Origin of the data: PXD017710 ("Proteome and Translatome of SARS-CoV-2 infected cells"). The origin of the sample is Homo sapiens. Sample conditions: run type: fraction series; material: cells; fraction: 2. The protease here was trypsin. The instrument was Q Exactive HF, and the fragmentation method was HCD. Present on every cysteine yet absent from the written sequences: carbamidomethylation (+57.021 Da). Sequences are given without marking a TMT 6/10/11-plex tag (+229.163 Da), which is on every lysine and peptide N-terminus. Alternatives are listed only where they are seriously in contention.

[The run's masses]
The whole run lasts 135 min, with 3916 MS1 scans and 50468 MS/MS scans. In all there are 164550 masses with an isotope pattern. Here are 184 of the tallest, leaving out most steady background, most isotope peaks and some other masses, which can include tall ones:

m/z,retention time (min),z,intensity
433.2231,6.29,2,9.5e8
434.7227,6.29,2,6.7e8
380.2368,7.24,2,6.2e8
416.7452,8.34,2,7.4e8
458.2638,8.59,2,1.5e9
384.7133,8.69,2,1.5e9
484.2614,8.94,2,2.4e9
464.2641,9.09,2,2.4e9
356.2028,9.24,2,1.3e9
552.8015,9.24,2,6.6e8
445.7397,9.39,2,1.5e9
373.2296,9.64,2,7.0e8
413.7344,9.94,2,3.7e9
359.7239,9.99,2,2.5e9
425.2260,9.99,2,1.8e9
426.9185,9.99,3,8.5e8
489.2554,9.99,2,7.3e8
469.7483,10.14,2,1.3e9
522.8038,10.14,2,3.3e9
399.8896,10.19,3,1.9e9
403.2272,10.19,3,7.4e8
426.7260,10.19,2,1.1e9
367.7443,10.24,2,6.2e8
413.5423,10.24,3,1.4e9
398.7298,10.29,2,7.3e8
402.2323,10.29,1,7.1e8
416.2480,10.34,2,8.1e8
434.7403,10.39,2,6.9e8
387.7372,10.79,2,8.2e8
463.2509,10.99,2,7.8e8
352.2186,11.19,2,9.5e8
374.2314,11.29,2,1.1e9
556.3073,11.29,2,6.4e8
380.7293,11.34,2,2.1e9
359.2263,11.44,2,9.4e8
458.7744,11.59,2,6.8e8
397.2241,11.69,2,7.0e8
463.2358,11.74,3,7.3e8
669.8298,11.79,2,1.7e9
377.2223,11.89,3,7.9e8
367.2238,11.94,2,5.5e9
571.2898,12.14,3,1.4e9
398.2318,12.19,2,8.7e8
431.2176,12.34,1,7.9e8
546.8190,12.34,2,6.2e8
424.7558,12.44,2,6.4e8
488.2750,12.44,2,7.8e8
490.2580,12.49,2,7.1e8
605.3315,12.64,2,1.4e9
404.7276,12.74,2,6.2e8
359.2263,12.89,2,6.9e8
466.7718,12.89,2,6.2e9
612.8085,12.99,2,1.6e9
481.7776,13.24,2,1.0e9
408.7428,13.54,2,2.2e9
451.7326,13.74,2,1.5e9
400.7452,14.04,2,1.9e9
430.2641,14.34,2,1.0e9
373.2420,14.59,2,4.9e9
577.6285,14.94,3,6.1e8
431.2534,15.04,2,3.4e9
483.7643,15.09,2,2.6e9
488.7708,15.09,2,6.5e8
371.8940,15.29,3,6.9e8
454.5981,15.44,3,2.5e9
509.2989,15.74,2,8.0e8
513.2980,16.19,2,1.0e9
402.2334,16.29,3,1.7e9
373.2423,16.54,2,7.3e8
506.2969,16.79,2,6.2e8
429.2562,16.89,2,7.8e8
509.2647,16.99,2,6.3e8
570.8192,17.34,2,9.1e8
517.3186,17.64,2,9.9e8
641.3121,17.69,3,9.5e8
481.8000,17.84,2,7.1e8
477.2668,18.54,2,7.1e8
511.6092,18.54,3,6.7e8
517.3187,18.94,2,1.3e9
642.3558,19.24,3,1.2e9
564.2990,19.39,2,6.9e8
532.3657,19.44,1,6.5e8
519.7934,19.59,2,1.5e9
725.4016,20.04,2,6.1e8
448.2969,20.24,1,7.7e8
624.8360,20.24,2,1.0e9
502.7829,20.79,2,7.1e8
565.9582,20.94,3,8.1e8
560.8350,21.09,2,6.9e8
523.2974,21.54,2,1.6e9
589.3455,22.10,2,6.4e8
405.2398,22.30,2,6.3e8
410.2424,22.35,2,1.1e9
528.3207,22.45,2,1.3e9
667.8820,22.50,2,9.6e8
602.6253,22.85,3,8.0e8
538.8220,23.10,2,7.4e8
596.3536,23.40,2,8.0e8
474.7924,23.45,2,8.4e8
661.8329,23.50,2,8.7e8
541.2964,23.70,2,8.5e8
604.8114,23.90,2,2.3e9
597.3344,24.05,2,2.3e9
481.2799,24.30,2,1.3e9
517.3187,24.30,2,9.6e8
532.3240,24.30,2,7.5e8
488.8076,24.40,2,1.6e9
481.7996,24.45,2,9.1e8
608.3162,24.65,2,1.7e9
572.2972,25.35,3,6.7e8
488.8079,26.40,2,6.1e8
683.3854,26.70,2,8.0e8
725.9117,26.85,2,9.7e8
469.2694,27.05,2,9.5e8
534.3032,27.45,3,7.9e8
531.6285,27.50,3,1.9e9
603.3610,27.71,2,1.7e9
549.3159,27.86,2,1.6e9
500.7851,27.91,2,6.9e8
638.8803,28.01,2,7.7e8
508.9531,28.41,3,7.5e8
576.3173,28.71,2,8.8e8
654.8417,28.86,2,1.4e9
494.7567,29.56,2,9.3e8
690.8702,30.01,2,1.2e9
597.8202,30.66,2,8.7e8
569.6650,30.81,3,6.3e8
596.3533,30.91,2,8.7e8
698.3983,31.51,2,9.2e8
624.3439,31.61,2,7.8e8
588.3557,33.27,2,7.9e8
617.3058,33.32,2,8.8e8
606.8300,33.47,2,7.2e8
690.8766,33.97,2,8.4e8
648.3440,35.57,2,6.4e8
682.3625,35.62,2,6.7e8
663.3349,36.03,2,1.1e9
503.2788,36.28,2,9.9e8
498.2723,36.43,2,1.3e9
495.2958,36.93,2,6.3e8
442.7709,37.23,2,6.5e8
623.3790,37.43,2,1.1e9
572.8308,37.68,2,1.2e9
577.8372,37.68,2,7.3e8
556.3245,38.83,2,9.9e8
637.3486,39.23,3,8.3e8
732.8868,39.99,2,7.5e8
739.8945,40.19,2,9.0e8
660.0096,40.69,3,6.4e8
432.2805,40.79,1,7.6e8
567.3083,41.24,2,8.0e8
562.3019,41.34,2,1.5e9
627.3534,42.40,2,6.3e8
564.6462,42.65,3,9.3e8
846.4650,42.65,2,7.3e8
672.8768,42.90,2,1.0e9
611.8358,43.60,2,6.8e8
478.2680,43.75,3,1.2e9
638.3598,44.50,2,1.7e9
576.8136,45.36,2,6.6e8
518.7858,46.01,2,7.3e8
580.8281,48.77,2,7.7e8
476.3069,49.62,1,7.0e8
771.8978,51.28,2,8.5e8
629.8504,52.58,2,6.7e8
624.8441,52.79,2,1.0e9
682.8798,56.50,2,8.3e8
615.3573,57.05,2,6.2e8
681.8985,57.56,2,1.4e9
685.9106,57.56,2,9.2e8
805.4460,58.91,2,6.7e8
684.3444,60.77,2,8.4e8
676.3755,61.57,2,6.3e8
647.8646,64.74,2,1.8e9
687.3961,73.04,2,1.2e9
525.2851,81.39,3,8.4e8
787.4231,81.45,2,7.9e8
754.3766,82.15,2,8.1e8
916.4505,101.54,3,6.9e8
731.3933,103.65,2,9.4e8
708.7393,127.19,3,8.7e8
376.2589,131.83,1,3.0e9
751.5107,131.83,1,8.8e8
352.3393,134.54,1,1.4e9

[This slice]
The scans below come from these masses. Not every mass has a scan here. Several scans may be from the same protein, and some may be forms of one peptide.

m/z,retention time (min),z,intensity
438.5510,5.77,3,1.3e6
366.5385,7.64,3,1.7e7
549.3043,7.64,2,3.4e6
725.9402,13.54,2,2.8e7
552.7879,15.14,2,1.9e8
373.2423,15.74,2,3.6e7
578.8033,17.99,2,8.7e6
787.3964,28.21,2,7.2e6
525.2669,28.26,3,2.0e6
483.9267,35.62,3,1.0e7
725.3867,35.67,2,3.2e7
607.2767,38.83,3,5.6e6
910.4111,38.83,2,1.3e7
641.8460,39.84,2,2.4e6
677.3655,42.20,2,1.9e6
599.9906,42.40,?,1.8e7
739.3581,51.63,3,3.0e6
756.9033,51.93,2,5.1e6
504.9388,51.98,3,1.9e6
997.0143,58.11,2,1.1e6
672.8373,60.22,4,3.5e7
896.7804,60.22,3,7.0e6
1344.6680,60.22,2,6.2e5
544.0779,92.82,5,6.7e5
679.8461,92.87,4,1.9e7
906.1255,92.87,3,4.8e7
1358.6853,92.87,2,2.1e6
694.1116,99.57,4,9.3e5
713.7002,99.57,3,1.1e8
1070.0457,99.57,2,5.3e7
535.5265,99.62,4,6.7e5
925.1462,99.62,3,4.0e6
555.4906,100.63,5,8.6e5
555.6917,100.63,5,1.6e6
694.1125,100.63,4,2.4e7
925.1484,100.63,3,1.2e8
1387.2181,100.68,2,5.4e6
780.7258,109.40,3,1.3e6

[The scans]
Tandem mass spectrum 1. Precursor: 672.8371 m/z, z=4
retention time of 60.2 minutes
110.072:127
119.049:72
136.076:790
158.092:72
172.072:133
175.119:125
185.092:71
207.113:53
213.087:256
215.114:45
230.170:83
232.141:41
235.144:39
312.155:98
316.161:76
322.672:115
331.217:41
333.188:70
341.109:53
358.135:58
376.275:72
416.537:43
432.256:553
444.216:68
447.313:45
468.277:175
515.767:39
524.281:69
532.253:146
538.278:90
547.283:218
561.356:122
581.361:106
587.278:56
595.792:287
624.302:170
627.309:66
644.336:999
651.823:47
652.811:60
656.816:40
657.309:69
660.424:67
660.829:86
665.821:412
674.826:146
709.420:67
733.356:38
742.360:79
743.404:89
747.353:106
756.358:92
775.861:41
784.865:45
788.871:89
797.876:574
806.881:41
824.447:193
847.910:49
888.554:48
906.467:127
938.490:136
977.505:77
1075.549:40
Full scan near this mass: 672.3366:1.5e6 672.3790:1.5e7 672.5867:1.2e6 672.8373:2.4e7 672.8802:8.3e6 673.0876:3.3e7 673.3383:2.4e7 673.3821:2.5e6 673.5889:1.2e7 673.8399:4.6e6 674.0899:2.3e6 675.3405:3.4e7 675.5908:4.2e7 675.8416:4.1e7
Identified fragments: 110.072 (Imm-H) | 136.076 (Imm-Y) | 158.092 (y1-NH3) | 175.119 (y1) | 185.092 (internal-PD-CO) | 213.087 (internal-PD) | 215.114 (y2-NH3) | 230.170 (whole tag) | 232.141 (y2) | 312.155 (internal-VPD) | 316.161 (y3-NH3) | 322.672 (y6++) | 331.217 (b1) | 333.188 (y3) | 358.135 (internal-QDN) | 416.537 (b9+++) | 432.256 (y4) | 468.277 (b2) | 538.278 (b7++) | 547.283 (y5) | 581.361 (b3) | 587.278 (b8-NH3++) | 595.792 (b8++) | 624.302 (b9++) | 627.309 (y6-NH3) | 644.336 (y6) | 665.821 (b10-H2O++) | 674.826 (b10++) | 709.420 (b4) | 743.404 (y7) | 747.353 (b11-H2O++) | 756.358 (b11++) | 797.876 (b12-H2O++) | 806.881 (b12++) | 824.447 (b5) | 847.910 (b13-NH3++) | 906.467 (y8) | 938.490 (b6) | 977.505 (y9) | 1075.549 (b7)
Proposed sequence: THIQDNHDGTYTVAYVPDVTGR
ID confidence: near certain
Protein: Filamin-A (FLNA, P21333)

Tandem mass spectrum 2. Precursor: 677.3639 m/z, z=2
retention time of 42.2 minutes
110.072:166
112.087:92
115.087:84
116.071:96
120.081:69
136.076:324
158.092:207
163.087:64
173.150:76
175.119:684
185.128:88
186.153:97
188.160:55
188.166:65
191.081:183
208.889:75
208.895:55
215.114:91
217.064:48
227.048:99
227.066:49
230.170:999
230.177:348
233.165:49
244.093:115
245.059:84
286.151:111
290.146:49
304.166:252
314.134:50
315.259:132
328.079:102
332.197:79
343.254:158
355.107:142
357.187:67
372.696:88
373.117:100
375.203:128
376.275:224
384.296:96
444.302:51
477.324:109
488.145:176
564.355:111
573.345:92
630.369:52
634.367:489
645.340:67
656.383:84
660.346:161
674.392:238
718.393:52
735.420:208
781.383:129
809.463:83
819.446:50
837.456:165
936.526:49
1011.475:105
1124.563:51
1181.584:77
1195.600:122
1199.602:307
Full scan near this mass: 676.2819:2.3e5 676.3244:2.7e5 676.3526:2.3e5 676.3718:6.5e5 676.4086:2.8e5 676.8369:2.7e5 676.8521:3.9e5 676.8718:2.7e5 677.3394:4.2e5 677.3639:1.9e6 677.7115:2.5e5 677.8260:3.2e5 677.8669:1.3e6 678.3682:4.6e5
Identified fragments: 112.087 (Imm-R-NH3) | 136.076 (Imm-Y) | 158.092 (y1-NH3) | 175.119 (y1) | 230.170 (whole tag) | 290.146 (y2) | 315.259 (a1) | 343.254 (b1) | 444.302 (b2) | 573.345 (b3) | 656.383 (b4-H2O) | 674.392 (b4) | 781.383 (y6) | 809.463 (a5) | 819.446 (b5-H2O) | 837.456 (b5) | 936.526 (b6) | 1011.475 (y8)
Proposed sequence: LTETYVQDR
ID confidence: near certain
Protein: Filamin-A (FLNA, P21333)

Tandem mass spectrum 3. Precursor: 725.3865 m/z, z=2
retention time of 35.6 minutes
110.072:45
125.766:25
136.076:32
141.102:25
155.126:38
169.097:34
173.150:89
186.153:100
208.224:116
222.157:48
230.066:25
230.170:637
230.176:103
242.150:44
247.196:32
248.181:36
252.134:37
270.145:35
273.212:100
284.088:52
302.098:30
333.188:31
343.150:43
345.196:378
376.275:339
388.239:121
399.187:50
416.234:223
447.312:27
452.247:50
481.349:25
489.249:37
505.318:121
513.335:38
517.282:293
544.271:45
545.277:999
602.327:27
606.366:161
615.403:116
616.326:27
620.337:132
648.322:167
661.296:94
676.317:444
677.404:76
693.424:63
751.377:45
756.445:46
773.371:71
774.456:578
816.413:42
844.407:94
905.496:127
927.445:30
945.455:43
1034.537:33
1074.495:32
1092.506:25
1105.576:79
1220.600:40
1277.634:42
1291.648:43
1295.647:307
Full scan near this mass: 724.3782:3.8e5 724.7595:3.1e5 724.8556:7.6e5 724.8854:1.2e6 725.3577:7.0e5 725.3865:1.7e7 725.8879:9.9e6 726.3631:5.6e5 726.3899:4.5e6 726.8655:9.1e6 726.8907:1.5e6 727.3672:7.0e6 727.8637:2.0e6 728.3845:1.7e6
Identified fragments: 141.102 (internal-PA-CO) | 169.097 (internal-PA) | 230.170 (whole tag) | 252.134 (internal-PAT-H2O) | 270.145 (internal-PAT) | 345.196 (b1) | 376.275 (y1) | 388.239 (a2) | 399.187 (internal-PATE) | 416.234 (b2) | 505.318 (y2) | 517.282 (a3) | 545.277 (b3) | 606.366 (y3) | 648.322 (a4) | 676.317 (b4) | 677.404 (y4) | 756.445 (y5-H2O) | 773.371 (b5) | 774.456 (y5) | 816.413 (a6) | 844.407 (b6) | 905.496 (y6) | 927.445 (b7-H2O) | 945.455 (b7) | 1034.537 (y7) | 1074.495 (b8) | 1105.576 (y8)
Proposed sequence: DAEMPATEK
ID confidence: near certain
Protein: Filamin-A (FLNA, P21333)

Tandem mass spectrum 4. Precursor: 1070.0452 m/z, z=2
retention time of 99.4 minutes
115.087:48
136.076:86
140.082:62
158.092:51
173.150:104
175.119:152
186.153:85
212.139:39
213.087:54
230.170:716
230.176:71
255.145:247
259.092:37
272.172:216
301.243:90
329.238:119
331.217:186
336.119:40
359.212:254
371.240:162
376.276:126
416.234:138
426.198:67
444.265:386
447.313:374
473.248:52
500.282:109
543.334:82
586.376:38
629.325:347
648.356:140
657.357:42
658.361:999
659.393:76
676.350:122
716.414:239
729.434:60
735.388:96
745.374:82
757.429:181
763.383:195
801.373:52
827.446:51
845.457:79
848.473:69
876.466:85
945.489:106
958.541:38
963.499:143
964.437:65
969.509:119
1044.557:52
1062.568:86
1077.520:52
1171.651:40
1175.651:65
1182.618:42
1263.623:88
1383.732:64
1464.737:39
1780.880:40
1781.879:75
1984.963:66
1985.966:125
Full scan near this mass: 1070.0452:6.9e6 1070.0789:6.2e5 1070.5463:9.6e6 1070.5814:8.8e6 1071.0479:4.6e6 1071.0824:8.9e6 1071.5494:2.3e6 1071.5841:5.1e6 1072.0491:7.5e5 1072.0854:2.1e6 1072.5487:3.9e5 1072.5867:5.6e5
Identified fragments: 136.076 (Imm-Y) | 158.092 (y1-NH3) | 175.119 (y1) | 230.170 (whole tag) | 255.145 (y2-NH3) | 272.172 (y2) | 331.217 (a1) | 336.119 (internal-YGD) | 359.212 (b1) | 371.240 (y3) | 416.234 (b2) | 500.282 (y4) | 629.325 (y5) | 648.356 (a4) | 676.350 (b4) | 735.388 (a5) | 745.374 (b5-H2O) | 763.383 (b5) | 801.373 (y7) | 848.473 (a6) | 876.466 (b6) | 945.489 (b7-H2O) | 963.499 (b7) | 964.437 (y8) | 1044.557 (b8-H2O) | 1062.568 (b8) | 1077.520 (y9) | 1175.651 (b9) | 1263.623 (y11) | 1780.880 (y16) | 1781.879 (y16 isotope)
Proposed sequence: EGPYSISVLYGDEEVPR
ID confidence: near certain
Protein: Filamin-A (FLNA, P21333)
Probable second peptide in the scan: VDVDVPDVNIEGPDAK [z=2] - 376.276 (y1) | 444.265 (b2) | 447.313 (y2) | 543.334 (b3) | 658.361 (b4) | 659.393 (y4) | 716.414 (y5) | 757.429 (b5) | 845.457 (y6) | 958.541 (y7) | 969.509 (b7) | 1171.651 (y9) | 1182.618 (b9) | 1383.732 (y11)

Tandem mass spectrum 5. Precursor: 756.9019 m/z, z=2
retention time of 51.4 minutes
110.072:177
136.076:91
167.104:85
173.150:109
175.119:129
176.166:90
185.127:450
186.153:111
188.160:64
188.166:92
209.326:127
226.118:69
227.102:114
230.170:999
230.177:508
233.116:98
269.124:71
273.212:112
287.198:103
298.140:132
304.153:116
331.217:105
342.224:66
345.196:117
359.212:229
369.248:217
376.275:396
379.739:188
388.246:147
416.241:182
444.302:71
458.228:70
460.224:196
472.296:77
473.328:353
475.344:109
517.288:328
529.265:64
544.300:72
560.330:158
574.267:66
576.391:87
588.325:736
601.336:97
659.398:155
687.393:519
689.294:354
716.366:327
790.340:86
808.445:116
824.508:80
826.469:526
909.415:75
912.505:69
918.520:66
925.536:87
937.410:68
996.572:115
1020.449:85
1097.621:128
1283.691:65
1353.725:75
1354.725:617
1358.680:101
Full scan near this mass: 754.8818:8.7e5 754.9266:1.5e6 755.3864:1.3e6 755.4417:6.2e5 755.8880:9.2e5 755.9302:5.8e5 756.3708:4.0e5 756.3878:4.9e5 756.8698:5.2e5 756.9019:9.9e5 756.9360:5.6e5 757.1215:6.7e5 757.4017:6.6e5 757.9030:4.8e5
Identified fragments: 230.170 (whole tag) | 345.196 (b1) | 376.275 (y1) | 460.224 (b2) | 475.344 (y2) | 574.267 (b3) | 576.391 (y3) | 689.294 (b4) | 790.340 (b5) | 824.508 (y5) | 909.415 (a6) | 937.410 (b6) | 1020.449 (b7-H2O)
Proposed sequence: N[Deamidated]DNDTFTVK
ID confidence: very likely
Protein: Filamin-A (FLNA, P21333) (or a close relative)

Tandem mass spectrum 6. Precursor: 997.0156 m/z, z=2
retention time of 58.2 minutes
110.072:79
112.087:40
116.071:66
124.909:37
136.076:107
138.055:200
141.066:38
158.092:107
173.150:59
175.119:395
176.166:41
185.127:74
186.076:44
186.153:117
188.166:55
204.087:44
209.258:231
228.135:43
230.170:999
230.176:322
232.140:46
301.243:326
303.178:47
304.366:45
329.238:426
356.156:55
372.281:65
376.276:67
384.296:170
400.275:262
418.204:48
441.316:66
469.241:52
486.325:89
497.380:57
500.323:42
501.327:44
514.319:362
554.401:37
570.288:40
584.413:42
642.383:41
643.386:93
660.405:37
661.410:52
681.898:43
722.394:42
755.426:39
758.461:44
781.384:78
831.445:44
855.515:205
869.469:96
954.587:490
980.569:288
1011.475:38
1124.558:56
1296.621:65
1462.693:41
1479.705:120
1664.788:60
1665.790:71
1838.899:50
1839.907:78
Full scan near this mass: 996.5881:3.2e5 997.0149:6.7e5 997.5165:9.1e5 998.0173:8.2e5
Against scan 2, this peptide measures about 639.30 Da heavier. The peaks in common include scan 2's y1, y6 and y8.
Identified fragments: 112.087 (Imm-R-NH3) | 136.076 (Imm-Y) | 158.092 (y1-NH3) | 175.119 (y1) | 230.170 (whole tag) | 301.243 (a1) | 329.238 (b1) | 356.156 (internal-NPSG) | 372.281 (a2) | 400.275 (b2) | 418.204 (y3) | 469.241 (internal-PSGNL) | 486.325 (a3) | 514.319 (b3) | 570.288 (internal-PSGNLT) | 755.426 (b6) | 781.384 (y6) | 869.469 (b7) | 1011.475 (y8) | 1124.558 (y9) | 1462.693 (y13-NH3) | 1479.705 (y13) | 1664.788 (y15) | 1665.790 (y15 isotope)
Proposed sequence: VANPSGNLTETYVQDR
ID confidence: near certain
Protein: Filamin-A (FLNA, P21333)

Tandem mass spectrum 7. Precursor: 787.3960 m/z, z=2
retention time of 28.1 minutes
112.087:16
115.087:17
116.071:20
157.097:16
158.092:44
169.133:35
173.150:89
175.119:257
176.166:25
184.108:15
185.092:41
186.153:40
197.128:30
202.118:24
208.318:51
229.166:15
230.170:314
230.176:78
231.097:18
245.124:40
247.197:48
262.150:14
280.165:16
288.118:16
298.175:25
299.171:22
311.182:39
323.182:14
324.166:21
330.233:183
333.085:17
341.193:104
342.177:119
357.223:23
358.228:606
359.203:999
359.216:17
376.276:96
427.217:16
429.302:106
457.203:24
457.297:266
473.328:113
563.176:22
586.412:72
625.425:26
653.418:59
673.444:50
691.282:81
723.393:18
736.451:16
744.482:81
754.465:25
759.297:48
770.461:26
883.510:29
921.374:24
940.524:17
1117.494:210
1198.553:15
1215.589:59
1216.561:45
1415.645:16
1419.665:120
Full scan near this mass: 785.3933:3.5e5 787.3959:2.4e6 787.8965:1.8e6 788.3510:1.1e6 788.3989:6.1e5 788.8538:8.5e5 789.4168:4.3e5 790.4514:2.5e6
Identified fragments: 112.087 (Imm-R-NH3) | 157.097 (internal-PS-CO) | 158.092 (y1-NH3) | 169.133 (internal-VP-CO) | 175.119 (y1) | 185.092 (internal-PS) | 197.128 (internal-VP) | 230.170 (whole tag) | 231.097 (internal-TE) | 245.124 (y2-NH3) | 262.150 (y2) | 280.165 (internal-PVT-H2O) | 288.118 (internal-TEG) | 298.175 (internal-PVT) | 330.233 (a1) | 333.085 (internal-GCD) | 341.193 (y3-H2O) | 342.177 (y3-NH3) | 358.228 (b1) | 359.203 (y3) | 427.217 (internal-PVTE) | 429.302 (a2) | 457.203 (y4-NH3) | 457.297 (b2) | 625.425 (a4) | 653.418 (b4) | 691.282 (y6) | 736.451 (b5-H2O) | 754.465 (b5) | 883.510 (b6) | 921.374 (y8) | 940.524 (b7) | 1117.494 (y10) | 1198.553 (b9-NH3) | 1215.589 (b9) | 1216.561 (y11)
Proposed sequence: QVPVTEGCDPSR
ID confidence: near certain
Protein: Filamin-A (FLNA, P21333)

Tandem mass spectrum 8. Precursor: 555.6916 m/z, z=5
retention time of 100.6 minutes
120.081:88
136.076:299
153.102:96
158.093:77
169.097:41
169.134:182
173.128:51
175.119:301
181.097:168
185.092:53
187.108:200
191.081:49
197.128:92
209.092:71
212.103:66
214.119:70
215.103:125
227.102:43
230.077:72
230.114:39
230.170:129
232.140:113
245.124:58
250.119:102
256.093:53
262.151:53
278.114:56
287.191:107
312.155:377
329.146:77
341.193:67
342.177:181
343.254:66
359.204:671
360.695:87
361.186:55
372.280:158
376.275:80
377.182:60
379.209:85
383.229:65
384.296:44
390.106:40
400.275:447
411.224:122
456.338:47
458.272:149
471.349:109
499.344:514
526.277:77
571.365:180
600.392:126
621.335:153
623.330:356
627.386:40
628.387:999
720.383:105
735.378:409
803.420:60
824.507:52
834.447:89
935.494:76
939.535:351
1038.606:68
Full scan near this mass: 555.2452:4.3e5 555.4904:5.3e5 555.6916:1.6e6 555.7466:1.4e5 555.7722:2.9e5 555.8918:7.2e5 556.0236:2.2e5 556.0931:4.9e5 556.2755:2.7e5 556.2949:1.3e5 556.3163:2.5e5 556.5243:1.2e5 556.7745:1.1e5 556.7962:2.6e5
Identified fragments: 136.076 (Imm-Y) | 158.093 (y1-NH3) | 169.134 (internal-PV-CO) | 175.119 (y1) | 185.092 (internal-PS) | 187.108 (internal-VD-CO) | 197.128 (internal-PV) | 209.092 (internal-EP-H2O) | 212.103 (internal-TQ-H2O) | 214.119 (internal-VN) | 215.103 (internal-VD) | 227.102 (internal-EP) | 230.077 (internal-DN) | 230.114 (internal-TQ) | 230.170 (whole tag) | 245.124 (y2-NH3) | 250.119 (internal-NY-CO) | 262.151 (y2) | 278.114 (internal-NY) | 287.191 (b1) | 312.155 (internal-PVD) | 329.146 (internal-VDN) | 341.193 (y3-H2O) | 342.177 (y3-NH3) | 359.204 (y3) | 372.280 (a2) | 377.182 (internal-VNY) | 400.275 (b2) | 411.224 (internal-PVDV) | 458.272 (y4) | 471.349 (a3) | 499.344 (b3) | 600.392 (a4) | 621.335 (y5) | 628.387 (b4) | 735.378 (y6) | 824.507 (b6) | 834.447 (y7) | 935.494 (y8) | 939.535 (b7) | 1038.606 (b8)
Proposed sequence: GLVEPVDVVDNADGTQTVNYVPSR as its M+1 isotope
ID confidence: near certain
Protein: Filamin-A (FLNA, P21333)

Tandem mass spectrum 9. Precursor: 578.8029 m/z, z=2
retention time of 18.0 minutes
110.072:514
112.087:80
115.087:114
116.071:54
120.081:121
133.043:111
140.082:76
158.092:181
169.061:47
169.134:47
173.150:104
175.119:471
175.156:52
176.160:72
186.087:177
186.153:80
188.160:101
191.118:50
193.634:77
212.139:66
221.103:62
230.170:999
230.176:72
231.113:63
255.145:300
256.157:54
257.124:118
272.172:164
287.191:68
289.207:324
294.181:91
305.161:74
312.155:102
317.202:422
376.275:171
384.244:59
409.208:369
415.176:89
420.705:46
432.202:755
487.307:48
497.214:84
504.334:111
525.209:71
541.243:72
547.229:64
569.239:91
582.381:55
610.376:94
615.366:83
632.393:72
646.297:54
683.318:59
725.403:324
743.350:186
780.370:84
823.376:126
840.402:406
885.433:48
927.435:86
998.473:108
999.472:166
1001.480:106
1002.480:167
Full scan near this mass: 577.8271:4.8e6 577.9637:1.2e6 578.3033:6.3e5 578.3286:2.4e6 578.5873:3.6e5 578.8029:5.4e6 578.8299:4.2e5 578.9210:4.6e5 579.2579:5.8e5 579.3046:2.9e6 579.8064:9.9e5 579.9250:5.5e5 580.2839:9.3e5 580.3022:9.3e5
Identified fragments: 112.087 (Imm-R-NH3) | 133.043 (Imm-C(cam)) | 158.092 (y1-NH3) | 175.119 (y1) | 230.170 (whole tag) | 255.145 (y2-NH3) | 272.172 (y2) | 289.207 (a1) | 294.181 (internal-PPV) | 312.155 (internal-PVD) | 317.202 (b1) | 409.208 (internal-PPVD) | 415.176 (y3-NH3) | 420.705 (y7++) | 432.202 (y3) | 547.229 (y4) | 569.239 (internal-PPVDC) | 582.381 (a4) | 610.376 (b4) | 646.297 (y5) | 725.403 (b5) | 743.350 (y6) | 823.376 (y7-NH3) | 840.402 (y7) | 885.433 (b6)
Proposed sequence: SPPVDCPR
ID confidence: near certain
Protein: F-actin-uncapping protein LRRC16A (CARMIL1, Q5VZK9)

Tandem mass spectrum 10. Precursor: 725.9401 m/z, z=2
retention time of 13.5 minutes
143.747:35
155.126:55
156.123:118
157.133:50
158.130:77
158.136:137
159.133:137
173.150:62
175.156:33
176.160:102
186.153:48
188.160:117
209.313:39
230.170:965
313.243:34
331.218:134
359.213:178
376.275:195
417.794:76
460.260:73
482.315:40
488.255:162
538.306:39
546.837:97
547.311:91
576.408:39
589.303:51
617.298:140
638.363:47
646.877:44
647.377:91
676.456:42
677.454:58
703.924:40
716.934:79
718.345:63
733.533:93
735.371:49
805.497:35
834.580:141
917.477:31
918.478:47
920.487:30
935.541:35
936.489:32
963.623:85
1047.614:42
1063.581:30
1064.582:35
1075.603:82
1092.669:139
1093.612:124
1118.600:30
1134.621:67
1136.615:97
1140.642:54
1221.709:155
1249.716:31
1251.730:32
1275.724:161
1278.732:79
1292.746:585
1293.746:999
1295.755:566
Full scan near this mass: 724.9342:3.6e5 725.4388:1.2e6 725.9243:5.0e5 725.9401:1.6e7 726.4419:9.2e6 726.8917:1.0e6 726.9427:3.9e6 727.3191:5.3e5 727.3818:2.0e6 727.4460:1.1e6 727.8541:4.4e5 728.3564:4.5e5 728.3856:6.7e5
Identified fragments: -
Proposed sequence: unidentified

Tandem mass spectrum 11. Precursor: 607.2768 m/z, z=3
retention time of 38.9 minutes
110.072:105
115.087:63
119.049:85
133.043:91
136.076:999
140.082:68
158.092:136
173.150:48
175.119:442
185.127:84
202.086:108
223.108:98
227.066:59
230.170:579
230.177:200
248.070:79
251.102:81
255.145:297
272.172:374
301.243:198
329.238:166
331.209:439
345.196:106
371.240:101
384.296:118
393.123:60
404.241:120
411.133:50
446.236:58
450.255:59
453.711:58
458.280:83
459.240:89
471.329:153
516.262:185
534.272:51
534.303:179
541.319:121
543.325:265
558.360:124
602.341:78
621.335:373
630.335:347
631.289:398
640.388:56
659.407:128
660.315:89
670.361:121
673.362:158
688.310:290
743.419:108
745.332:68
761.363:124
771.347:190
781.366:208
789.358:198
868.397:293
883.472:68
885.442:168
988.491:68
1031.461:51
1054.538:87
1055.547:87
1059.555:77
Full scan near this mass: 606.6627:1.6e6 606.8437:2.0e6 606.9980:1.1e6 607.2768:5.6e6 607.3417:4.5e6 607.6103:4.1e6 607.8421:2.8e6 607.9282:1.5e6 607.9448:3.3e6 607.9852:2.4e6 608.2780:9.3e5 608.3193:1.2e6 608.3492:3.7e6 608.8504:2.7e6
Identified fragments: 133.043 (Imm-C(cam)) | 136.076 (Imm-Y) | 158.092 (y1-NH3) | 175.119 (y1) | 223.108 (internal-YS-CO) | 230.170 (whole tag) | 248.070 (internal-SC) | 251.102 (internal-YS) | 255.145 (y2-NH3) | 272.172 (y2) | 345.196 (b1) | 371.240 (y3) | 393.123 (internal-YSC-H2O) | 411.133 (internal-YSC) | 459.240 (b2) | 516.262 (b3) | 534.303 (y4) | 621.335 (y5) | 631.289 (b4) | 660.315 (a5) | 688.310 (b5) | 761.363 (a6) | 771.347 (b6-H2O) | 781.366 (y6) | 789.358 (b6) | 868.397 (y7) | 1031.461 (y8)
Proposed sequence: DNGN[Deamidated]GTYSCSYVPR
ID confidence: near certain
Protein: Filamin-A (FLNA, P21333)

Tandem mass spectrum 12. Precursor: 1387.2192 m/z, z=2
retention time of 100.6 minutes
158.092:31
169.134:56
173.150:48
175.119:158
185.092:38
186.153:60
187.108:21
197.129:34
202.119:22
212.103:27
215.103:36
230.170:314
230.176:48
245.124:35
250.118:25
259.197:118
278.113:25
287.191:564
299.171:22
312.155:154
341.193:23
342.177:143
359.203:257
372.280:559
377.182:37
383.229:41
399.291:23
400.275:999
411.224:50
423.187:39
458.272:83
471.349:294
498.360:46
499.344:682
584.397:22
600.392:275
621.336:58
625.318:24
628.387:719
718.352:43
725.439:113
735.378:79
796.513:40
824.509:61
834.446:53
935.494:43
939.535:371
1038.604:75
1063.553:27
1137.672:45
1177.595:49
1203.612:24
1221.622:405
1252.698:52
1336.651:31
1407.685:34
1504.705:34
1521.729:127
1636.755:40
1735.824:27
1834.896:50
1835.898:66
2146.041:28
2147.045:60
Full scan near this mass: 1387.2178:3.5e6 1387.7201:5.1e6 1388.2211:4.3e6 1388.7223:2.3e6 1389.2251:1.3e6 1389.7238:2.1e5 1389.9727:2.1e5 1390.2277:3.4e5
Identified fragments: 158.092 (y1-NH3) | 169.134 (internal-PV-CO) | 175.119 (y1) | 185.092 (internal-PS) | 187.108 (internal-VD-CO) | 197.129 (internal-PV) | 215.103 (internal-VD) | 230.170 (whole tag) | 245.124 (y2-NH3) | 250.118 (internal-NY-CO) | 259.197 (a1) | 278.113 (internal-NY) | 287.191 (b1) | 312.155 (internal-PVD) | 341.193 (y3-H2O) | 342.177 (y3-NH3) | 359.203 (y3) | 372.280 (a2) | 377.182 (internal-VNY) | 400.275 (b2) | 411.224 (internal-PVDV) | 458.272 (y4) | 471.349 (a3) | 499.344 (b3) | 600.392 (a4) | 621.336 (y5) | 625.318 (internal-PVDVVD) | 628.387 (b4) | 718.352 (y6-NH3) | 725.439 (b5) | 735.378 (y6) | 796.513 (a6) | 824.509 (b6) | 834.446 (y7) | 935.494 (y8) | 939.535 (b7) | 1038.604 (b8) | 1063.553 (y9) | 1137.672 (b9) | 1203.612 (y11-H2O) | 1221.622 (y11) | 1252.698 (b10) | 1336.651 (y12) | 1407.685 (y13) | 1504.705 (y14-NH3) | 1521.729 (y14) | 1636.755 (y15) | 1735.824 (y16) | 1834.896 (y17) | 1835.898 (y17 isotope) | 2146.041 (y20) | 2147.045 (y20 isotope)
Proposed sequence: GLVEPVDVVDNADGTQTVNYVPSR
ID confidence: near certain
Protein: Filamin-A (FLNA, P21333)

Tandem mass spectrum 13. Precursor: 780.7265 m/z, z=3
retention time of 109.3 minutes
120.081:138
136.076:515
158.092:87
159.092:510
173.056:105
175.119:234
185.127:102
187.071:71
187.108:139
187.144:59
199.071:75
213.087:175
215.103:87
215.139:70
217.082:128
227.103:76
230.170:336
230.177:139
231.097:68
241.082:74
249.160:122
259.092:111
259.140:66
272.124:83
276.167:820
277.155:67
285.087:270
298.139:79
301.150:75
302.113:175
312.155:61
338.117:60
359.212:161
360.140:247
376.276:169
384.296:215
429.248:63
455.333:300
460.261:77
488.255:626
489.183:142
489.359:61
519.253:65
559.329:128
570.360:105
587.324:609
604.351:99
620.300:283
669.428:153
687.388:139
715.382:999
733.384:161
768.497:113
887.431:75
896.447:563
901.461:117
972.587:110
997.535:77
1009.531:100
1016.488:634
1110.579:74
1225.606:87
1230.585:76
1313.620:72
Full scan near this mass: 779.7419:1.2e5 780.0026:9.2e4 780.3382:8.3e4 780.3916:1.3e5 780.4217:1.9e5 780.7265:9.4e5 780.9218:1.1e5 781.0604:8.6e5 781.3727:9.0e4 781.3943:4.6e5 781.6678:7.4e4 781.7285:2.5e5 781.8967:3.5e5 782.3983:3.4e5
Identified fragments: 136.076 (Imm-Y) | 158.092 (y1-NH3) | 159.092 (Imm-W) | 175.119 (y1) | 187.108 (internal-DV-CO) | 187.144 (internal-TI-CO) | 199.071 (internal-DT-H2O) | 215.103 (internal-DV) | 215.139 (internal-TI) | 217.082 (internal-DT) | 230.170 (whole tag) | 249.160 (internal-IY-CO) | 259.140 (y2-NH3) | 276.167 (y2) | 277.155 (internal-IY) | 302.113 (internal-WD) | 359.212 (b1) | 460.261 (a2) | 488.255 (b2) | 519.253 (y4) | 559.329 (a3) | 587.324 (b3) | 620.300 (y5) | 687.388 (a4) | 715.382 (b4) | 733.384 (y6) | 896.447 (y7) | 901.461 (b5) | 1009.531 (y8) | 1016.488 (b6) | 1110.579 (y9) | 1225.606 (y10) | 1230.585 (b8) | 1313.620 (b9-H2O)
Proposed sequence: EEVQWDVDTIYLTQDTR
ID confidence: near certain
Protein: F-actin-uncapping protein LRRC16A (CARMIL1, Q5VZK9)

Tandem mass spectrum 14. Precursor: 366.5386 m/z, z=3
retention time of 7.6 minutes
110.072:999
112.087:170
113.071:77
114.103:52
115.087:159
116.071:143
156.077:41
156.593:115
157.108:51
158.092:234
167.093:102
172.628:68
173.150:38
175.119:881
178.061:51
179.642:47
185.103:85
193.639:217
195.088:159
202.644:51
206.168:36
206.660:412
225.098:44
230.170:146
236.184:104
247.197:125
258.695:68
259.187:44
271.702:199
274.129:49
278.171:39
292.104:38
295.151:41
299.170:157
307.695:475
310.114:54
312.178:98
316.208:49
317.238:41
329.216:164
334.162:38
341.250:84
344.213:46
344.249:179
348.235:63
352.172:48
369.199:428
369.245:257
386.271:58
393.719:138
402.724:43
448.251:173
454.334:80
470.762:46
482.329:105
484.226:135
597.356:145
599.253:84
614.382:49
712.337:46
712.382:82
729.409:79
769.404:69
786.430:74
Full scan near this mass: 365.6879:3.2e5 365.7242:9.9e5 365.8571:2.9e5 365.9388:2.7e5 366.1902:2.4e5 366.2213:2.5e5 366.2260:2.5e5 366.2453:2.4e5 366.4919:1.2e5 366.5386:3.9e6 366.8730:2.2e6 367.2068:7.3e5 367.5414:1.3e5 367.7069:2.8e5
Identified fragments: 110.072 (Imm-H) | 112.087 (Imm-R-NH3) | 156.593 (y2++) | 157.108 (y1-H2O) | 158.092 (y1-NH3) | 167.093 (internal-GH-CO) | 175.119 (y1) | 185.103 (y3++) | 193.639 (b1++) | 195.088 (internal-GH) | 230.170 (whole tag) | 295.151 (y2-NH3) | 307.695 (b3++) | 310.114 (internal-DGH) | 312.178 (y2) | 352.172 (y3-NH3) | 369.199 (y3) | 386.271 (b1) | 393.719 (b5++) | 482.329 (b2-NH3) | 484.226 (y4) | 597.356 (b3-NH3) | 599.253 (y5) | 614.382 (b3) | 712.337 (y6) | 712.382 (b4-NH3) | 729.409 (b4) | 769.404 (b5-NH3) | 786.430 (b5)
Proposed sequence: RIDDGHR
ID confidence: very likely

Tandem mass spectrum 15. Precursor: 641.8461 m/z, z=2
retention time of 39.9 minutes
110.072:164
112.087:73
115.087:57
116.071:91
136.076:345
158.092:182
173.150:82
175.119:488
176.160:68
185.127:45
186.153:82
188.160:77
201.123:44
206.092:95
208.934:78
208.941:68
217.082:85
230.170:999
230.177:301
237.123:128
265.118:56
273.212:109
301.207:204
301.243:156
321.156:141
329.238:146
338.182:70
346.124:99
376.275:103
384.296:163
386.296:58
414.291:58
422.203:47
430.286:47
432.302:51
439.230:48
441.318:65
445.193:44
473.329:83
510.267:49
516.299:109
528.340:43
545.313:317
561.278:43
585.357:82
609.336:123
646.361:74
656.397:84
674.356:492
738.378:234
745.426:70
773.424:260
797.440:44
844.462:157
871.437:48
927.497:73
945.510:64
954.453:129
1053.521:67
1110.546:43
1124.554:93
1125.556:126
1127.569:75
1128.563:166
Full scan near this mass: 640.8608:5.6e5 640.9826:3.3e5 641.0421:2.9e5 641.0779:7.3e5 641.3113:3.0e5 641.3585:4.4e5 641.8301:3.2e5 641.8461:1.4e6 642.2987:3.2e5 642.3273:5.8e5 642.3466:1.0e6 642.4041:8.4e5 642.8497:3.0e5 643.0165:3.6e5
Identified fragments: 112.087 (Imm-R-NH3) | 136.076 (Imm-Y) | 158.092 (y1-NH3) | 175.119 (y1) | 217.082 (internal-TD) | 230.170 (whole tag) | 237.123 (internal-TY-CO) | 265.118 (internal-TY) | 301.243 (a1) | 321.156 (y2-NH3) | 329.238 (b1) | 338.182 (y2) | 346.124 (internal-TDE) | 422.203 (y3-NH3) | 430.286 (b2) | 439.230 (y3) | 445.193 (internal-TDEV) | 510.267 (y4) | 545.313 (b3) | 609.336 (y5) | 646.361 (a4) | 674.356 (b4) | 738.378 (y6) | 745.426 (a5) | 773.424 (b5) | 844.462 (b6) | 927.497 (b7-H2O) | 945.510 (b7) | 954.453 (y8)
Proposed sequence: VTDEVATYR
ID confidence: near certain
Protein: Terminal nucleotidyltransferase 4B (TENT4B, Q8NDF8)

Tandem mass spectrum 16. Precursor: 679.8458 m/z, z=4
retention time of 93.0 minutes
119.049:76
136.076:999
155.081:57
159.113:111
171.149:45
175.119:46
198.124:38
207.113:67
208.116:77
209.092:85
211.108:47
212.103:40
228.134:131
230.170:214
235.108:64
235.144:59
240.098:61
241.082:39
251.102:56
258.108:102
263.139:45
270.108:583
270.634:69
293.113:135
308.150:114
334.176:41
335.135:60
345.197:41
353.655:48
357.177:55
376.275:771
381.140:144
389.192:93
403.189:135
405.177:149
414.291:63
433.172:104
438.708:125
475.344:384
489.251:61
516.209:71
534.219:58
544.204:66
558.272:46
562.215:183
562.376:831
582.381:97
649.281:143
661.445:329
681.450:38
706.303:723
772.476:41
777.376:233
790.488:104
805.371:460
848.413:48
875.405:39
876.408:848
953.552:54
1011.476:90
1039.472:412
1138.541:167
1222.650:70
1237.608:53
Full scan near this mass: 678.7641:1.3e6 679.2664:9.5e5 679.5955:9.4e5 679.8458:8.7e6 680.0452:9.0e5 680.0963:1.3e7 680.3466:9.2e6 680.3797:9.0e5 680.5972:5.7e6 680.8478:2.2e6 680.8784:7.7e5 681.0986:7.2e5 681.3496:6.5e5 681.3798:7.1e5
Identified fragments: 136.076 (Imm-Y) | 155.081 (internal-PG) | 207.113 (internal-AY-CO) | 228.134 (internal-VQ) | 230.170 (whole tag) | 235.108 (internal-AY) | 235.144 (internal-YV-CO) | 240.098 (internal-QE-H2O) | 258.108 (internal-QE) | 263.139 (internal-YV) | 270.108 (internal-PGD) | 293.113 (internal-YE) | 334.176 (internal-VAY) | 345.197 (b1) | 357.177 (internal-VQE) | 376.275 (y1) | 433.172 (internal-PGDY) | 475.344 (y2) | 489.251 (b3) | 562.215 (internal-PGDYE) | 562.376 (y3) | 649.281 (b4) | 661.445 (y4) | 706.303 (b5) | 772.476 (y5-H2O) | 777.376 (a6) | 790.488 (y5) | 805.371 (b6) | 848.413 (a7) | 876.408 (b7) | 953.552 (y6) | 1011.476 (a8) | 1039.472 (b8) | 1138.541 (b9) | 1222.650 (y9) | 1237.608 (b10)
Proposed sequence: DGSCGVAYVVQEPGDYEVSVK
ID confidence: near certain
Protein: Filamin-A (FLNA, P21333)

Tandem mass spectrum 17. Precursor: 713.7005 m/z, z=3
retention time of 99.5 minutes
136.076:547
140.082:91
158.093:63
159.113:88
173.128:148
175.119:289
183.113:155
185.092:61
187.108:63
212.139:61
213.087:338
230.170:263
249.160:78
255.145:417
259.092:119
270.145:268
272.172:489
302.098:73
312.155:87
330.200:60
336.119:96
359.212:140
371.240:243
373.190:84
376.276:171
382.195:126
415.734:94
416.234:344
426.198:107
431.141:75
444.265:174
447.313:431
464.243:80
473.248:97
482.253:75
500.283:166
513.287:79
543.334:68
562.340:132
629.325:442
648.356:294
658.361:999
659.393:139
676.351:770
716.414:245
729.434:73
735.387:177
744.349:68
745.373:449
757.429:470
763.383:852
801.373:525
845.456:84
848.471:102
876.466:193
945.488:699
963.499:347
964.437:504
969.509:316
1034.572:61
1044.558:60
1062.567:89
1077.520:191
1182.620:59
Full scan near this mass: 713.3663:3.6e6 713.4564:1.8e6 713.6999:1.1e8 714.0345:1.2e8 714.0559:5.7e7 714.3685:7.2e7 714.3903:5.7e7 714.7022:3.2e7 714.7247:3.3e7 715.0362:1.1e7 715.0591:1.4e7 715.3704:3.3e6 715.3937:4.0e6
Same neutral mass as scan 4, at another charge and at about the same time. Shared peaks include that scan's y1, y2, y3, y4, y5, y7, y8 and y9.
Identified fragments: 136.076 (Imm-Y) | 158.093 (y1-NH3) | 159.113 (internal-SV-CO) | 175.119 (y1) | 187.108 (internal-SV) | 230.170 (whole tag) | 255.145 (y2-NH3) | 259.092 (internal-EE) | 272.172 (y2) | 302.098 (internal-GDE) | 336.119 (internal-YGD) | 359.212 (b1) | 371.240 (y3) | 416.234 (b2) | 431.141 (internal-GDEE) | 500.283 (y4) | 513.287 (b3) | 629.325 (y5) | 648.356 (a4) | 676.351 (b4) | 735.387 (a5) | 744.349 (y6) | 745.373 (b5-H2O) | 763.383 (b5) | 801.373 (y7) | 848.471 (a6) | 876.466 (b6) | 945.488 (b7-H2O) | 963.499 (b7) | 964.437 (y8) | 1034.572 (a8) | 1044.558 (b8-H2O) | 1062.567 (b8) | 1077.520 (y9)
Proposed sequence: EGPYSISVLYGDEEVPR
ID confidence: near certain
Protein: Filamin-A (FLNA, P21333)
Probable second peptide in the scan: VDVDVPDVNIEGPDAK [z=3] - 376.276 (y1) | 444.265 (b2) | 447.313 (y2) | 543.334 (b3) | 562.340 (y3) | 658.361 (b4) | 659.393 (y4) | 716.414 (y5) | 757.429 (b5) | 845.456 (y6) | 969.509 (b7) | 1182.620 (b9)

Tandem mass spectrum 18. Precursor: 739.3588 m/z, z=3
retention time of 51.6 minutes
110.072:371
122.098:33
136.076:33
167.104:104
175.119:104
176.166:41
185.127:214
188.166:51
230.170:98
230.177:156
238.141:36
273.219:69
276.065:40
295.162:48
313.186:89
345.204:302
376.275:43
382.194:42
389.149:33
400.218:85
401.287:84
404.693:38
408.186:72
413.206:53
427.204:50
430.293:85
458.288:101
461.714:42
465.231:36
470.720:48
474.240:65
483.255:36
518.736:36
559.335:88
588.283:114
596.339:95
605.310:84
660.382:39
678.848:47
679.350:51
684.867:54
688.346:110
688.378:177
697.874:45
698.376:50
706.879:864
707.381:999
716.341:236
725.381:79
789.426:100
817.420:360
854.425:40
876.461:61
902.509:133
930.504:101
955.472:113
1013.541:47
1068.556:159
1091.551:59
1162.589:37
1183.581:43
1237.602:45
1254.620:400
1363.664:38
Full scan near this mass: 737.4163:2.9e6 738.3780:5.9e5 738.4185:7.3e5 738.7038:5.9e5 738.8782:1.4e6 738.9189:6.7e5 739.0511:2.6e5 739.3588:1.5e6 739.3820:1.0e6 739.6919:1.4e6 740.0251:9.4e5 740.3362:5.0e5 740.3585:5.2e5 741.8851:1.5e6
Identified fragments: 110.072 (Imm-H) | 175.119 (y1) | 230.170 (whole tag) | 401.287 (y3) | 427.204 (b5++) | 461.714 (b6-H2O++) | 470.720 (b6++) | 474.240 (b2) | 518.736 (b7-H2O++) | 588.283 (b3) | 688.346 (a4) | 716.341 (b4) | 789.426 (y6) | 876.461 (y7) | 1091.551 (y9) | 1162.589 (y10) | 1363.664 (y12)
Proposed sequence: DENQHSNASQSLCDIIR
ID confidence: near certain
Protein: Serine/threonine-protein phosphatase 6 regulatory subunit 1 (PPP6R1, Q9UPN7)

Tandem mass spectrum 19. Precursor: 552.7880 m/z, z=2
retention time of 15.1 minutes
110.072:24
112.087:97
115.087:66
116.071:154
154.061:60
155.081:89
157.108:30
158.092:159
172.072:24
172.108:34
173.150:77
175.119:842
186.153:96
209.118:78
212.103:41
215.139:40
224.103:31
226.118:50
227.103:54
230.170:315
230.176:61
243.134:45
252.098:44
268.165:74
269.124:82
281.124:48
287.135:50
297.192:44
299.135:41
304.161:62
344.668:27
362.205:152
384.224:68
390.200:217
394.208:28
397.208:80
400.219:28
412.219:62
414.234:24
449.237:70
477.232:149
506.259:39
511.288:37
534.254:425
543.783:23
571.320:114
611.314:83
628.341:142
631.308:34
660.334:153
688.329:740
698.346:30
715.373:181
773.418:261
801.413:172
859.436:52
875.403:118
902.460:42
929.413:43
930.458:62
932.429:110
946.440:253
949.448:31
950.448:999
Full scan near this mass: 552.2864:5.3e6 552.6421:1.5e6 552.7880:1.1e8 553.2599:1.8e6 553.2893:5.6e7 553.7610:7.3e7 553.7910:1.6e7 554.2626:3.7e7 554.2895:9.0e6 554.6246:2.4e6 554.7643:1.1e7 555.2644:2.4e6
Identified fragments: 112.087 (Imm-R-NH3) | 155.081 (internal-GP) | 157.108 (y1-H2O) | 158.092 (y1-NH3) | 175.119 (y1) | 212.103 (internal-GPG) | 215.139 (internal-LE-CO) | 230.170 (whole tag) | 243.134 (internal-LE) | 268.165 (internal-PGL) | 287.135 (y2-NH3) | 299.135 (internal-SGPG) | 304.161 (y2) | 362.205 (a1) | 390.200 (b1) | 397.208 (internal-PGLE) | 400.219 (y3-NH3) | 449.237 (a2) | 477.232 (b2) | 506.259 (a3) | 534.254 (b3) | 543.783 (prec-H2O++) | 571.320 (y5) | 611.314 (y6-NH3) | 628.341 (y6) | 631.308 (b4) | 660.334 (a5) | 688.329 (b5) | 698.346 (y7-NH3) | 715.373 (y7) | 773.418 (a6) | 801.413 (b6) | 902.460 (a7) | 930.458 (b7)
Proposed sequence: CSGPGLER
ID confidence: near certain
Protein: Filamin-A (FLNA, P21333)

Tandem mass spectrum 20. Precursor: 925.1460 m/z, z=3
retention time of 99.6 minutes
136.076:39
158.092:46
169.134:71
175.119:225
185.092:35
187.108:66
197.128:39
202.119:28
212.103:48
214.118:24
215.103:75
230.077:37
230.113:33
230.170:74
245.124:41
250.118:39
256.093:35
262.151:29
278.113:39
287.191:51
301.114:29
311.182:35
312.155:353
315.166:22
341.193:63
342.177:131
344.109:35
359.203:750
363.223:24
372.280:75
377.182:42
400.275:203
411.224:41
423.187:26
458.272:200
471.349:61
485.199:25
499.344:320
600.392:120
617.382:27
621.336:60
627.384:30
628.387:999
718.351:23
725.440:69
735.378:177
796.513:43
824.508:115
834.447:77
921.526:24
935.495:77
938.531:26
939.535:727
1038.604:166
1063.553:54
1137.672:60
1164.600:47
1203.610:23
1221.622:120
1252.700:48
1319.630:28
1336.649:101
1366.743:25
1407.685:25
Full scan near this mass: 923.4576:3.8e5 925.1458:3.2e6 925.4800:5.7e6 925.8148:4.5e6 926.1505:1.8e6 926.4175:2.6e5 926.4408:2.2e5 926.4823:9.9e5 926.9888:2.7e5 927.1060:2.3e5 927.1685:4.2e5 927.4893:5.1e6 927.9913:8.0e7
Same neutral mass as scan 12, at another charge. The peaks in common include scan 12's y5, y6, y7, y8, y9, y11, y12 and y13.
Identified fragments: 136.076 (Imm-Y) | 158.092 (y1-NH3) | 169.134 (internal-PV-CO) | 175.119 (y1) | 185.092 (internal-PS) | 187.108 (internal-VD-CO) | 197.128 (internal-PV) | 202.119 (internal-TQ-CO) | 212.103 (internal-TQ-H2O) | 214.118 (internal-VN) | 215.103 (internal-VD) | 230.077 (internal-DN) | 230.113 (internal-TQ) | 230.170 (whole tag) | 245.124 (y2-NH3) | 250.118 (internal-NY-CO) | 262.151 (y2) | 278.113 (internal-NY) | 287.191 (b1) | 301.114 (internal-DNA) | 312.155 (internal-PVD) | 315.166 (internal-TVN) | 341.193 (y3-H2O) | 342.177 (y3-NH3) | 359.203 (y3) | 372.280 (a2) | 377.182 (internal-VNY) | 400.275 (b2) | 411.224 (internal-PVDV) | 458.272 (y4) | 471.349 (a3) | 499.344 (b3) | 600.392 (a4) | 621.336 (y5) | 628.387 (b4) | 718.351 (y6-NH3) | 725.440 (b5) | 735.378 (y6) | 796.513 (a6) | 824.508 (b6) | 834.447 (y7) | 921.526 (b7-H2O) | 935.495 (y8) | 939.535 (b7) | 1038.604 (b8) | 1063.553 (y9) | 1137.672 (b9) | 1164.600 (y10) | 1203.610 (y11-H2O) | 1221.622 (y11) | 1252.700 (b10) | 1319.630 (y12-NH3) | 1336.649 (y12) | 1366.743 (b11) | 1407.685 (y13)
Proposed sequence: GLVEPVDVVDNADGTQTVNYVPSR
ID confidence: near certain
Protein: Filamin-A (FLNA, P21333)

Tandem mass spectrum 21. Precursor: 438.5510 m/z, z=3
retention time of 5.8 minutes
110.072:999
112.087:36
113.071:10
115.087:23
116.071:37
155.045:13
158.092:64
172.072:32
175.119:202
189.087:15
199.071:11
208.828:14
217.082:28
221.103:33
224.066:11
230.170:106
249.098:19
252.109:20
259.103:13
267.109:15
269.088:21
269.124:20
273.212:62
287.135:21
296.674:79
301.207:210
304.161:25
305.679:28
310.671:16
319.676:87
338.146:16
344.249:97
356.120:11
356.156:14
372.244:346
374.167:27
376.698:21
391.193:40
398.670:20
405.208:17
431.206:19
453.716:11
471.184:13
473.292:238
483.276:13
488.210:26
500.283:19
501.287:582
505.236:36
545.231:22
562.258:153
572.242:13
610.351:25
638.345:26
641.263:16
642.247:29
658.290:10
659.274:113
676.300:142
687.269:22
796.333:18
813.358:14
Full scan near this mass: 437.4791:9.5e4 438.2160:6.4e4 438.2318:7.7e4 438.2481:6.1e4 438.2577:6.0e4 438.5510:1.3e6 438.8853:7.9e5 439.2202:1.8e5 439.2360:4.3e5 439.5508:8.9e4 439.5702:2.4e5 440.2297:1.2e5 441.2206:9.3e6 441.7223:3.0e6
Identified fragments: 110.072 (Imm-H) | 112.087 (Imm-R-NH3) | 158.092 (y1-NH3) | 172.072 (internal-NG) | 175.119 (y1) | 189.087 (internal-SE-CO) | 199.071 (internal-SE-H2O) | 217.082 (internal-SE) | 230.170 (whole tag) | 249.098 (internal-EH-H2O) | 252.109 (internal-HN) | 259.103 (internal-GNS) | 267.109 (internal-EH) | 273.212 (a1) | 287.135 (y2-NH3) | 301.207 (b1) | 304.161 (y2) | 310.671 (b4-H2O++) | 319.676 (b4++) | 338.146 (internal-AEH) | 344.249 (a2) | 372.244 (b2) | 374.167 (y3-NH3) | 376.698 (b5++) | 391.193 (y3) | 398.670 (y7-NH3++) | 405.208 (b6++) | 453.716 (b7-NH3++) | 473.292 (a3) | 483.276 (b3-H2O) | 488.210 (y4-NH3) | 501.287 (b3) | 505.236 (y4) | 545.231 (y5-NH3) | 562.258 (y5) | 610.351 (a4) | 638.345 (b4) | 658.290 (y6-H2O) | 659.274 (y6-NH3) | 676.300 (y6) | 796.333 (y7-NH3) | 813.358 (y7)
Proposed sequence: AAEHNGNSER
ID confidence: near certain
Protein: F-actin-uncapping protein LRRC16A (CARMIL1, Q5VZK9)

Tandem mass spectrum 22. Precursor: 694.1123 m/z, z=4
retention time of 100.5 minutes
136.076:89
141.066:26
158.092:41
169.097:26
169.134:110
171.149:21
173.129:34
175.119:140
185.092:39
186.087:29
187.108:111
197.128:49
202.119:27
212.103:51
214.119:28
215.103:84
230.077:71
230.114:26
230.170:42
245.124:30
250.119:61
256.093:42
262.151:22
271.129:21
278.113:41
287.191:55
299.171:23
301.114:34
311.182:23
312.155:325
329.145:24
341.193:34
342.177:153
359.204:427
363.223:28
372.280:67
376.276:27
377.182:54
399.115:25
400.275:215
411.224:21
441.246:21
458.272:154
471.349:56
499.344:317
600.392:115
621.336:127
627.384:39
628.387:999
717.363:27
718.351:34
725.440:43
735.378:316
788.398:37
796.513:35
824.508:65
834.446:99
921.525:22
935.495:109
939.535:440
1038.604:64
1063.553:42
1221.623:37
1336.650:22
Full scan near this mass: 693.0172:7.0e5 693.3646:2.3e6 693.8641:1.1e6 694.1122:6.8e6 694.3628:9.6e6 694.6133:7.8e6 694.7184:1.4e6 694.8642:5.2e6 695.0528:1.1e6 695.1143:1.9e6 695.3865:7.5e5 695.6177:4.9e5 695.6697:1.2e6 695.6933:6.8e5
The same neutral mass as scan 12, in a different charge state and at about the same time. Recurring here: that scan's y4, y5, y6, y7, y8, y9, y11 and y12.
Identified fragments: 136.076 (Imm-Y) | 158.092 (y1-NH3) | 169.134 (internal-PV-CO) | 175.119 (y1) | 185.092 (internal-PS) | 186.087 (internal-NA) | 187.108 (internal-VD-CO) | 197.128 (internal-PV) | 202.119 (internal-TQ-CO) | 212.103 (internal-TQ-H2O) | 214.119 (internal-VN) | 215.103 (internal-VD) | 230.077 (internal-DN) | 230.114 (internal-TQ) | 230.170 (whole tag) | 245.124 (y2-NH3) | 250.119 (internal-NY-CO) | 262.151 (y2) | 278.113 (internal-NY) | 287.191 (b1) | 301.114 (internal-DNA) | 312.155 (internal-PVD) | 329.145 (internal-VDN) | 341.193 (y3-H2O) | 342.177 (y3-NH3) | 359.204 (y3) | 372.280 (a2) | 377.182 (internal-VNY) | 400.275 (b2) | 411.224 (internal-PVDV) | 441.246 (y4-NH3) | 458.272 (y4) | 471.349 (a3) | 499.344 (b3) | 600.392 (a4) | 621.336 (y5) | 628.387 (b4) | 717.363 (y6-H2O) | 718.351 (y6-NH3) | 725.440 (b5) | 735.378 (y6) | 796.513 (a6) | 824.508 (b6) | 834.446 (y7) | 921.525 (b7-H2O) | 935.495 (y8) | 939.535 (b7) | 1038.604 (b8) | 1063.553 (y9) | 1221.623 (y11) | 1336.650 (y12)
Proposed sequence: GLVEPVDVVDNADGTQTVNYVPSR
ID confidence: near certain
Protein: Filamin-A (FLNA, P21333)

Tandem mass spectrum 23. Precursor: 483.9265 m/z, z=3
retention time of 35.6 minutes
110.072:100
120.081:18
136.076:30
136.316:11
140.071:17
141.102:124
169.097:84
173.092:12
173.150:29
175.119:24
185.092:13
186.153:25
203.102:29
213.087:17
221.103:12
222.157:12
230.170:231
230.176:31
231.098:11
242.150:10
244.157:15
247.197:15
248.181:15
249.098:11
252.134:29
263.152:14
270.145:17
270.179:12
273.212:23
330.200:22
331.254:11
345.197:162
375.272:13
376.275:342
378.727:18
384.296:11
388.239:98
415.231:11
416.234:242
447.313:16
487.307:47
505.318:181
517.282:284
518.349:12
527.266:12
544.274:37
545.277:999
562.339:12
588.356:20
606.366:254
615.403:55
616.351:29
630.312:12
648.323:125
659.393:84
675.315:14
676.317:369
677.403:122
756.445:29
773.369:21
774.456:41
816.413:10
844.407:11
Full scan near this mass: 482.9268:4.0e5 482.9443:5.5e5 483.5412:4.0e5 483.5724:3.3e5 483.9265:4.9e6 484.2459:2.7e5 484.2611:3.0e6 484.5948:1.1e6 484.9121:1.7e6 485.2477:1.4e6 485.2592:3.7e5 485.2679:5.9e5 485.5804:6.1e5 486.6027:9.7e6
Same neutral mass as scan 3, in a different charge state and at about the same time. The peaks in common include that scan's b4, b5, b6, y1, y2, y3, y4 and y5.
Identified fragments: 141.102 (internal-PA-CO) | 169.097 (internal-PA) | 173.092 (internal-AT) | 203.102 (internal-TE-CO) | 213.087 (internal-TE-H2O) | 230.170 (whole tag) | 231.098 (internal-TE) | 244.157 (y2-H2O++) | 252.134 (internal-PAT-H2O) | 270.145 (internal-PAT) | 330.200 (y4-H2O++) | 345.197 (b1) | 376.275 (y1) | 378.727 (y5-H2O++) | 388.239 (a2) | 416.234 (b2) | 487.307 (y2-H2O) | 505.318 (y2) | 517.282 (a3) | 527.266 (b3-H2O) | 545.277 (b3) | 588.356 (y3-H2O) | 606.366 (y3) | 648.323 (a4) | 659.393 (y4-H2O) | 676.317 (b4) | 677.403 (y4) | 756.445 (y5-H2O) | 773.369 (b5) | 774.456 (y5) | 816.413 (a6) | 844.407 (b6)
Proposed sequence: DAEMPATEK
ID confidence: near certain
Protein: Filamin-A (FLNA, P21333)

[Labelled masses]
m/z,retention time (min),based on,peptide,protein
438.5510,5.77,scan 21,AAEHNGNSER,CARMIL1
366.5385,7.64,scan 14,RIDDGHR,-
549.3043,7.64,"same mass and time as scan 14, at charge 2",RIDDGHR,-
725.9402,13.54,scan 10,unknown,-
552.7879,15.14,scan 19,CSGPGLER,FLNA
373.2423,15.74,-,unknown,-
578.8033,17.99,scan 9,SPPVDCPR,CARMIL1
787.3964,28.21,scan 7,QVPVTEGCDPSR,FLNA
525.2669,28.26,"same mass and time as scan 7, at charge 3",QVPVTEGCDPSR,FLNA
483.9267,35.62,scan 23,DAEMPATEK,FLNA
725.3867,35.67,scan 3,DAEMPATEK,FLNA
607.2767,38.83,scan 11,DNGN[Deamidated]GTYSCSYVPR,FLNA
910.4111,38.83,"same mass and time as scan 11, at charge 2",DNGN[Deamidated]GTYSCSYVPR,FLNA
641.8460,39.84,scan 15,VTDEVATYR,TENT4B
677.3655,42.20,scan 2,LTETYVQDR,FLNA
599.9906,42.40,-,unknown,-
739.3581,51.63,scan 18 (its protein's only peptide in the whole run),DENQHSNASQSLCDIIR,PPP6R1 (rests on one peptide)
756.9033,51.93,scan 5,N[Deamidated]DNDTFTVK,FLNA (or a close relative)
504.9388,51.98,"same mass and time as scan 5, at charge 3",N[Deamidated]DNDTFTVK,FLNA (or a close relative)
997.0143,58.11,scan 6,VANPSGNLTETYVQDR,FLNA
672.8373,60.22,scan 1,THIQDNHDGTYTVAYVPDVTGR,FLNA
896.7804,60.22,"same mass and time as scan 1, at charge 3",THIQDNHDGTYTVAYVPDVTGR,FLNA
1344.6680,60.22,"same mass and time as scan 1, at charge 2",THIQDNHDGTYTVAYVPDVTGR,FLNA
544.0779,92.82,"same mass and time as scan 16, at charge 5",DGSCGVAYVVQEPGDYEVSVK,FLNA
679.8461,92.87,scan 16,DGSCGVAYVVQEPGDYEVSVK,FLNA
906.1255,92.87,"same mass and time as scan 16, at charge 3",DGSCGVAYVVQEPGDYEVSVK,FLNA
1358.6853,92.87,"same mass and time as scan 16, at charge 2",DGSCGVAYVVQEPGDYEVSVK,FLNA
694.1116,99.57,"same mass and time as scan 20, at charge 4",GLVEPVDVVDNADGTQTVNYVPSR,FLNA
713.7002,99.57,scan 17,EGPYSISVLYGDEEVPR,FLNA
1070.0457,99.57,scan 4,EGPYSISVLYGDEEVPR,FLNA
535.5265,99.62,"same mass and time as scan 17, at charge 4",EGPYSISVLYGDEEVPR,FLNA
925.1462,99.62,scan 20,GLVEPVDVVDNADGTQTVNYVPSR,FLNA
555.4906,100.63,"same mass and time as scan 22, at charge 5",GLVEPVDVVDNADGTQTVNYVPSR,FLNA
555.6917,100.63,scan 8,GLVEPVDVVDNADGTQTVNYVPSR as its M+1 isotope,FLNA
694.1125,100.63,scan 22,GLVEPVDVVDNADGTQTVNYVPSR,FLNA
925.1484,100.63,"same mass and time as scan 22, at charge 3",GLVEPVDVVDNADGTQTVNYVPSR,FLNA
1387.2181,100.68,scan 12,GLVEPVDVVDNADGTQTVNYVPSR,FLNA
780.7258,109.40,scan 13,EEVQWDVDTIYLTQDTR,CARMIL1

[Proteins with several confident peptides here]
- Scans 1, 2, 3, 4, 5, 6, 7, 8, 11, 12, 16, 17, 19, 20, 22 and 23: 11 peptides of Filamin-A (FLNA, P21333). These scans cover residues 25-33, 725-738, 829-837, 1165-1172, 1297-1312, 1346-1357, 1492-1532, 1594-1615 and 2290-2310 of its 2647 residues. 1 of the peptides could also come from a close relative.
- Scans 9, 13 and 21: 3 peptides of F-actin-uncapping protein LRRC16A (CARMIL1, Q5VZK9). These scans cover residues 176-192, 1101-1108 and 1113-1122 of its 1371 residues.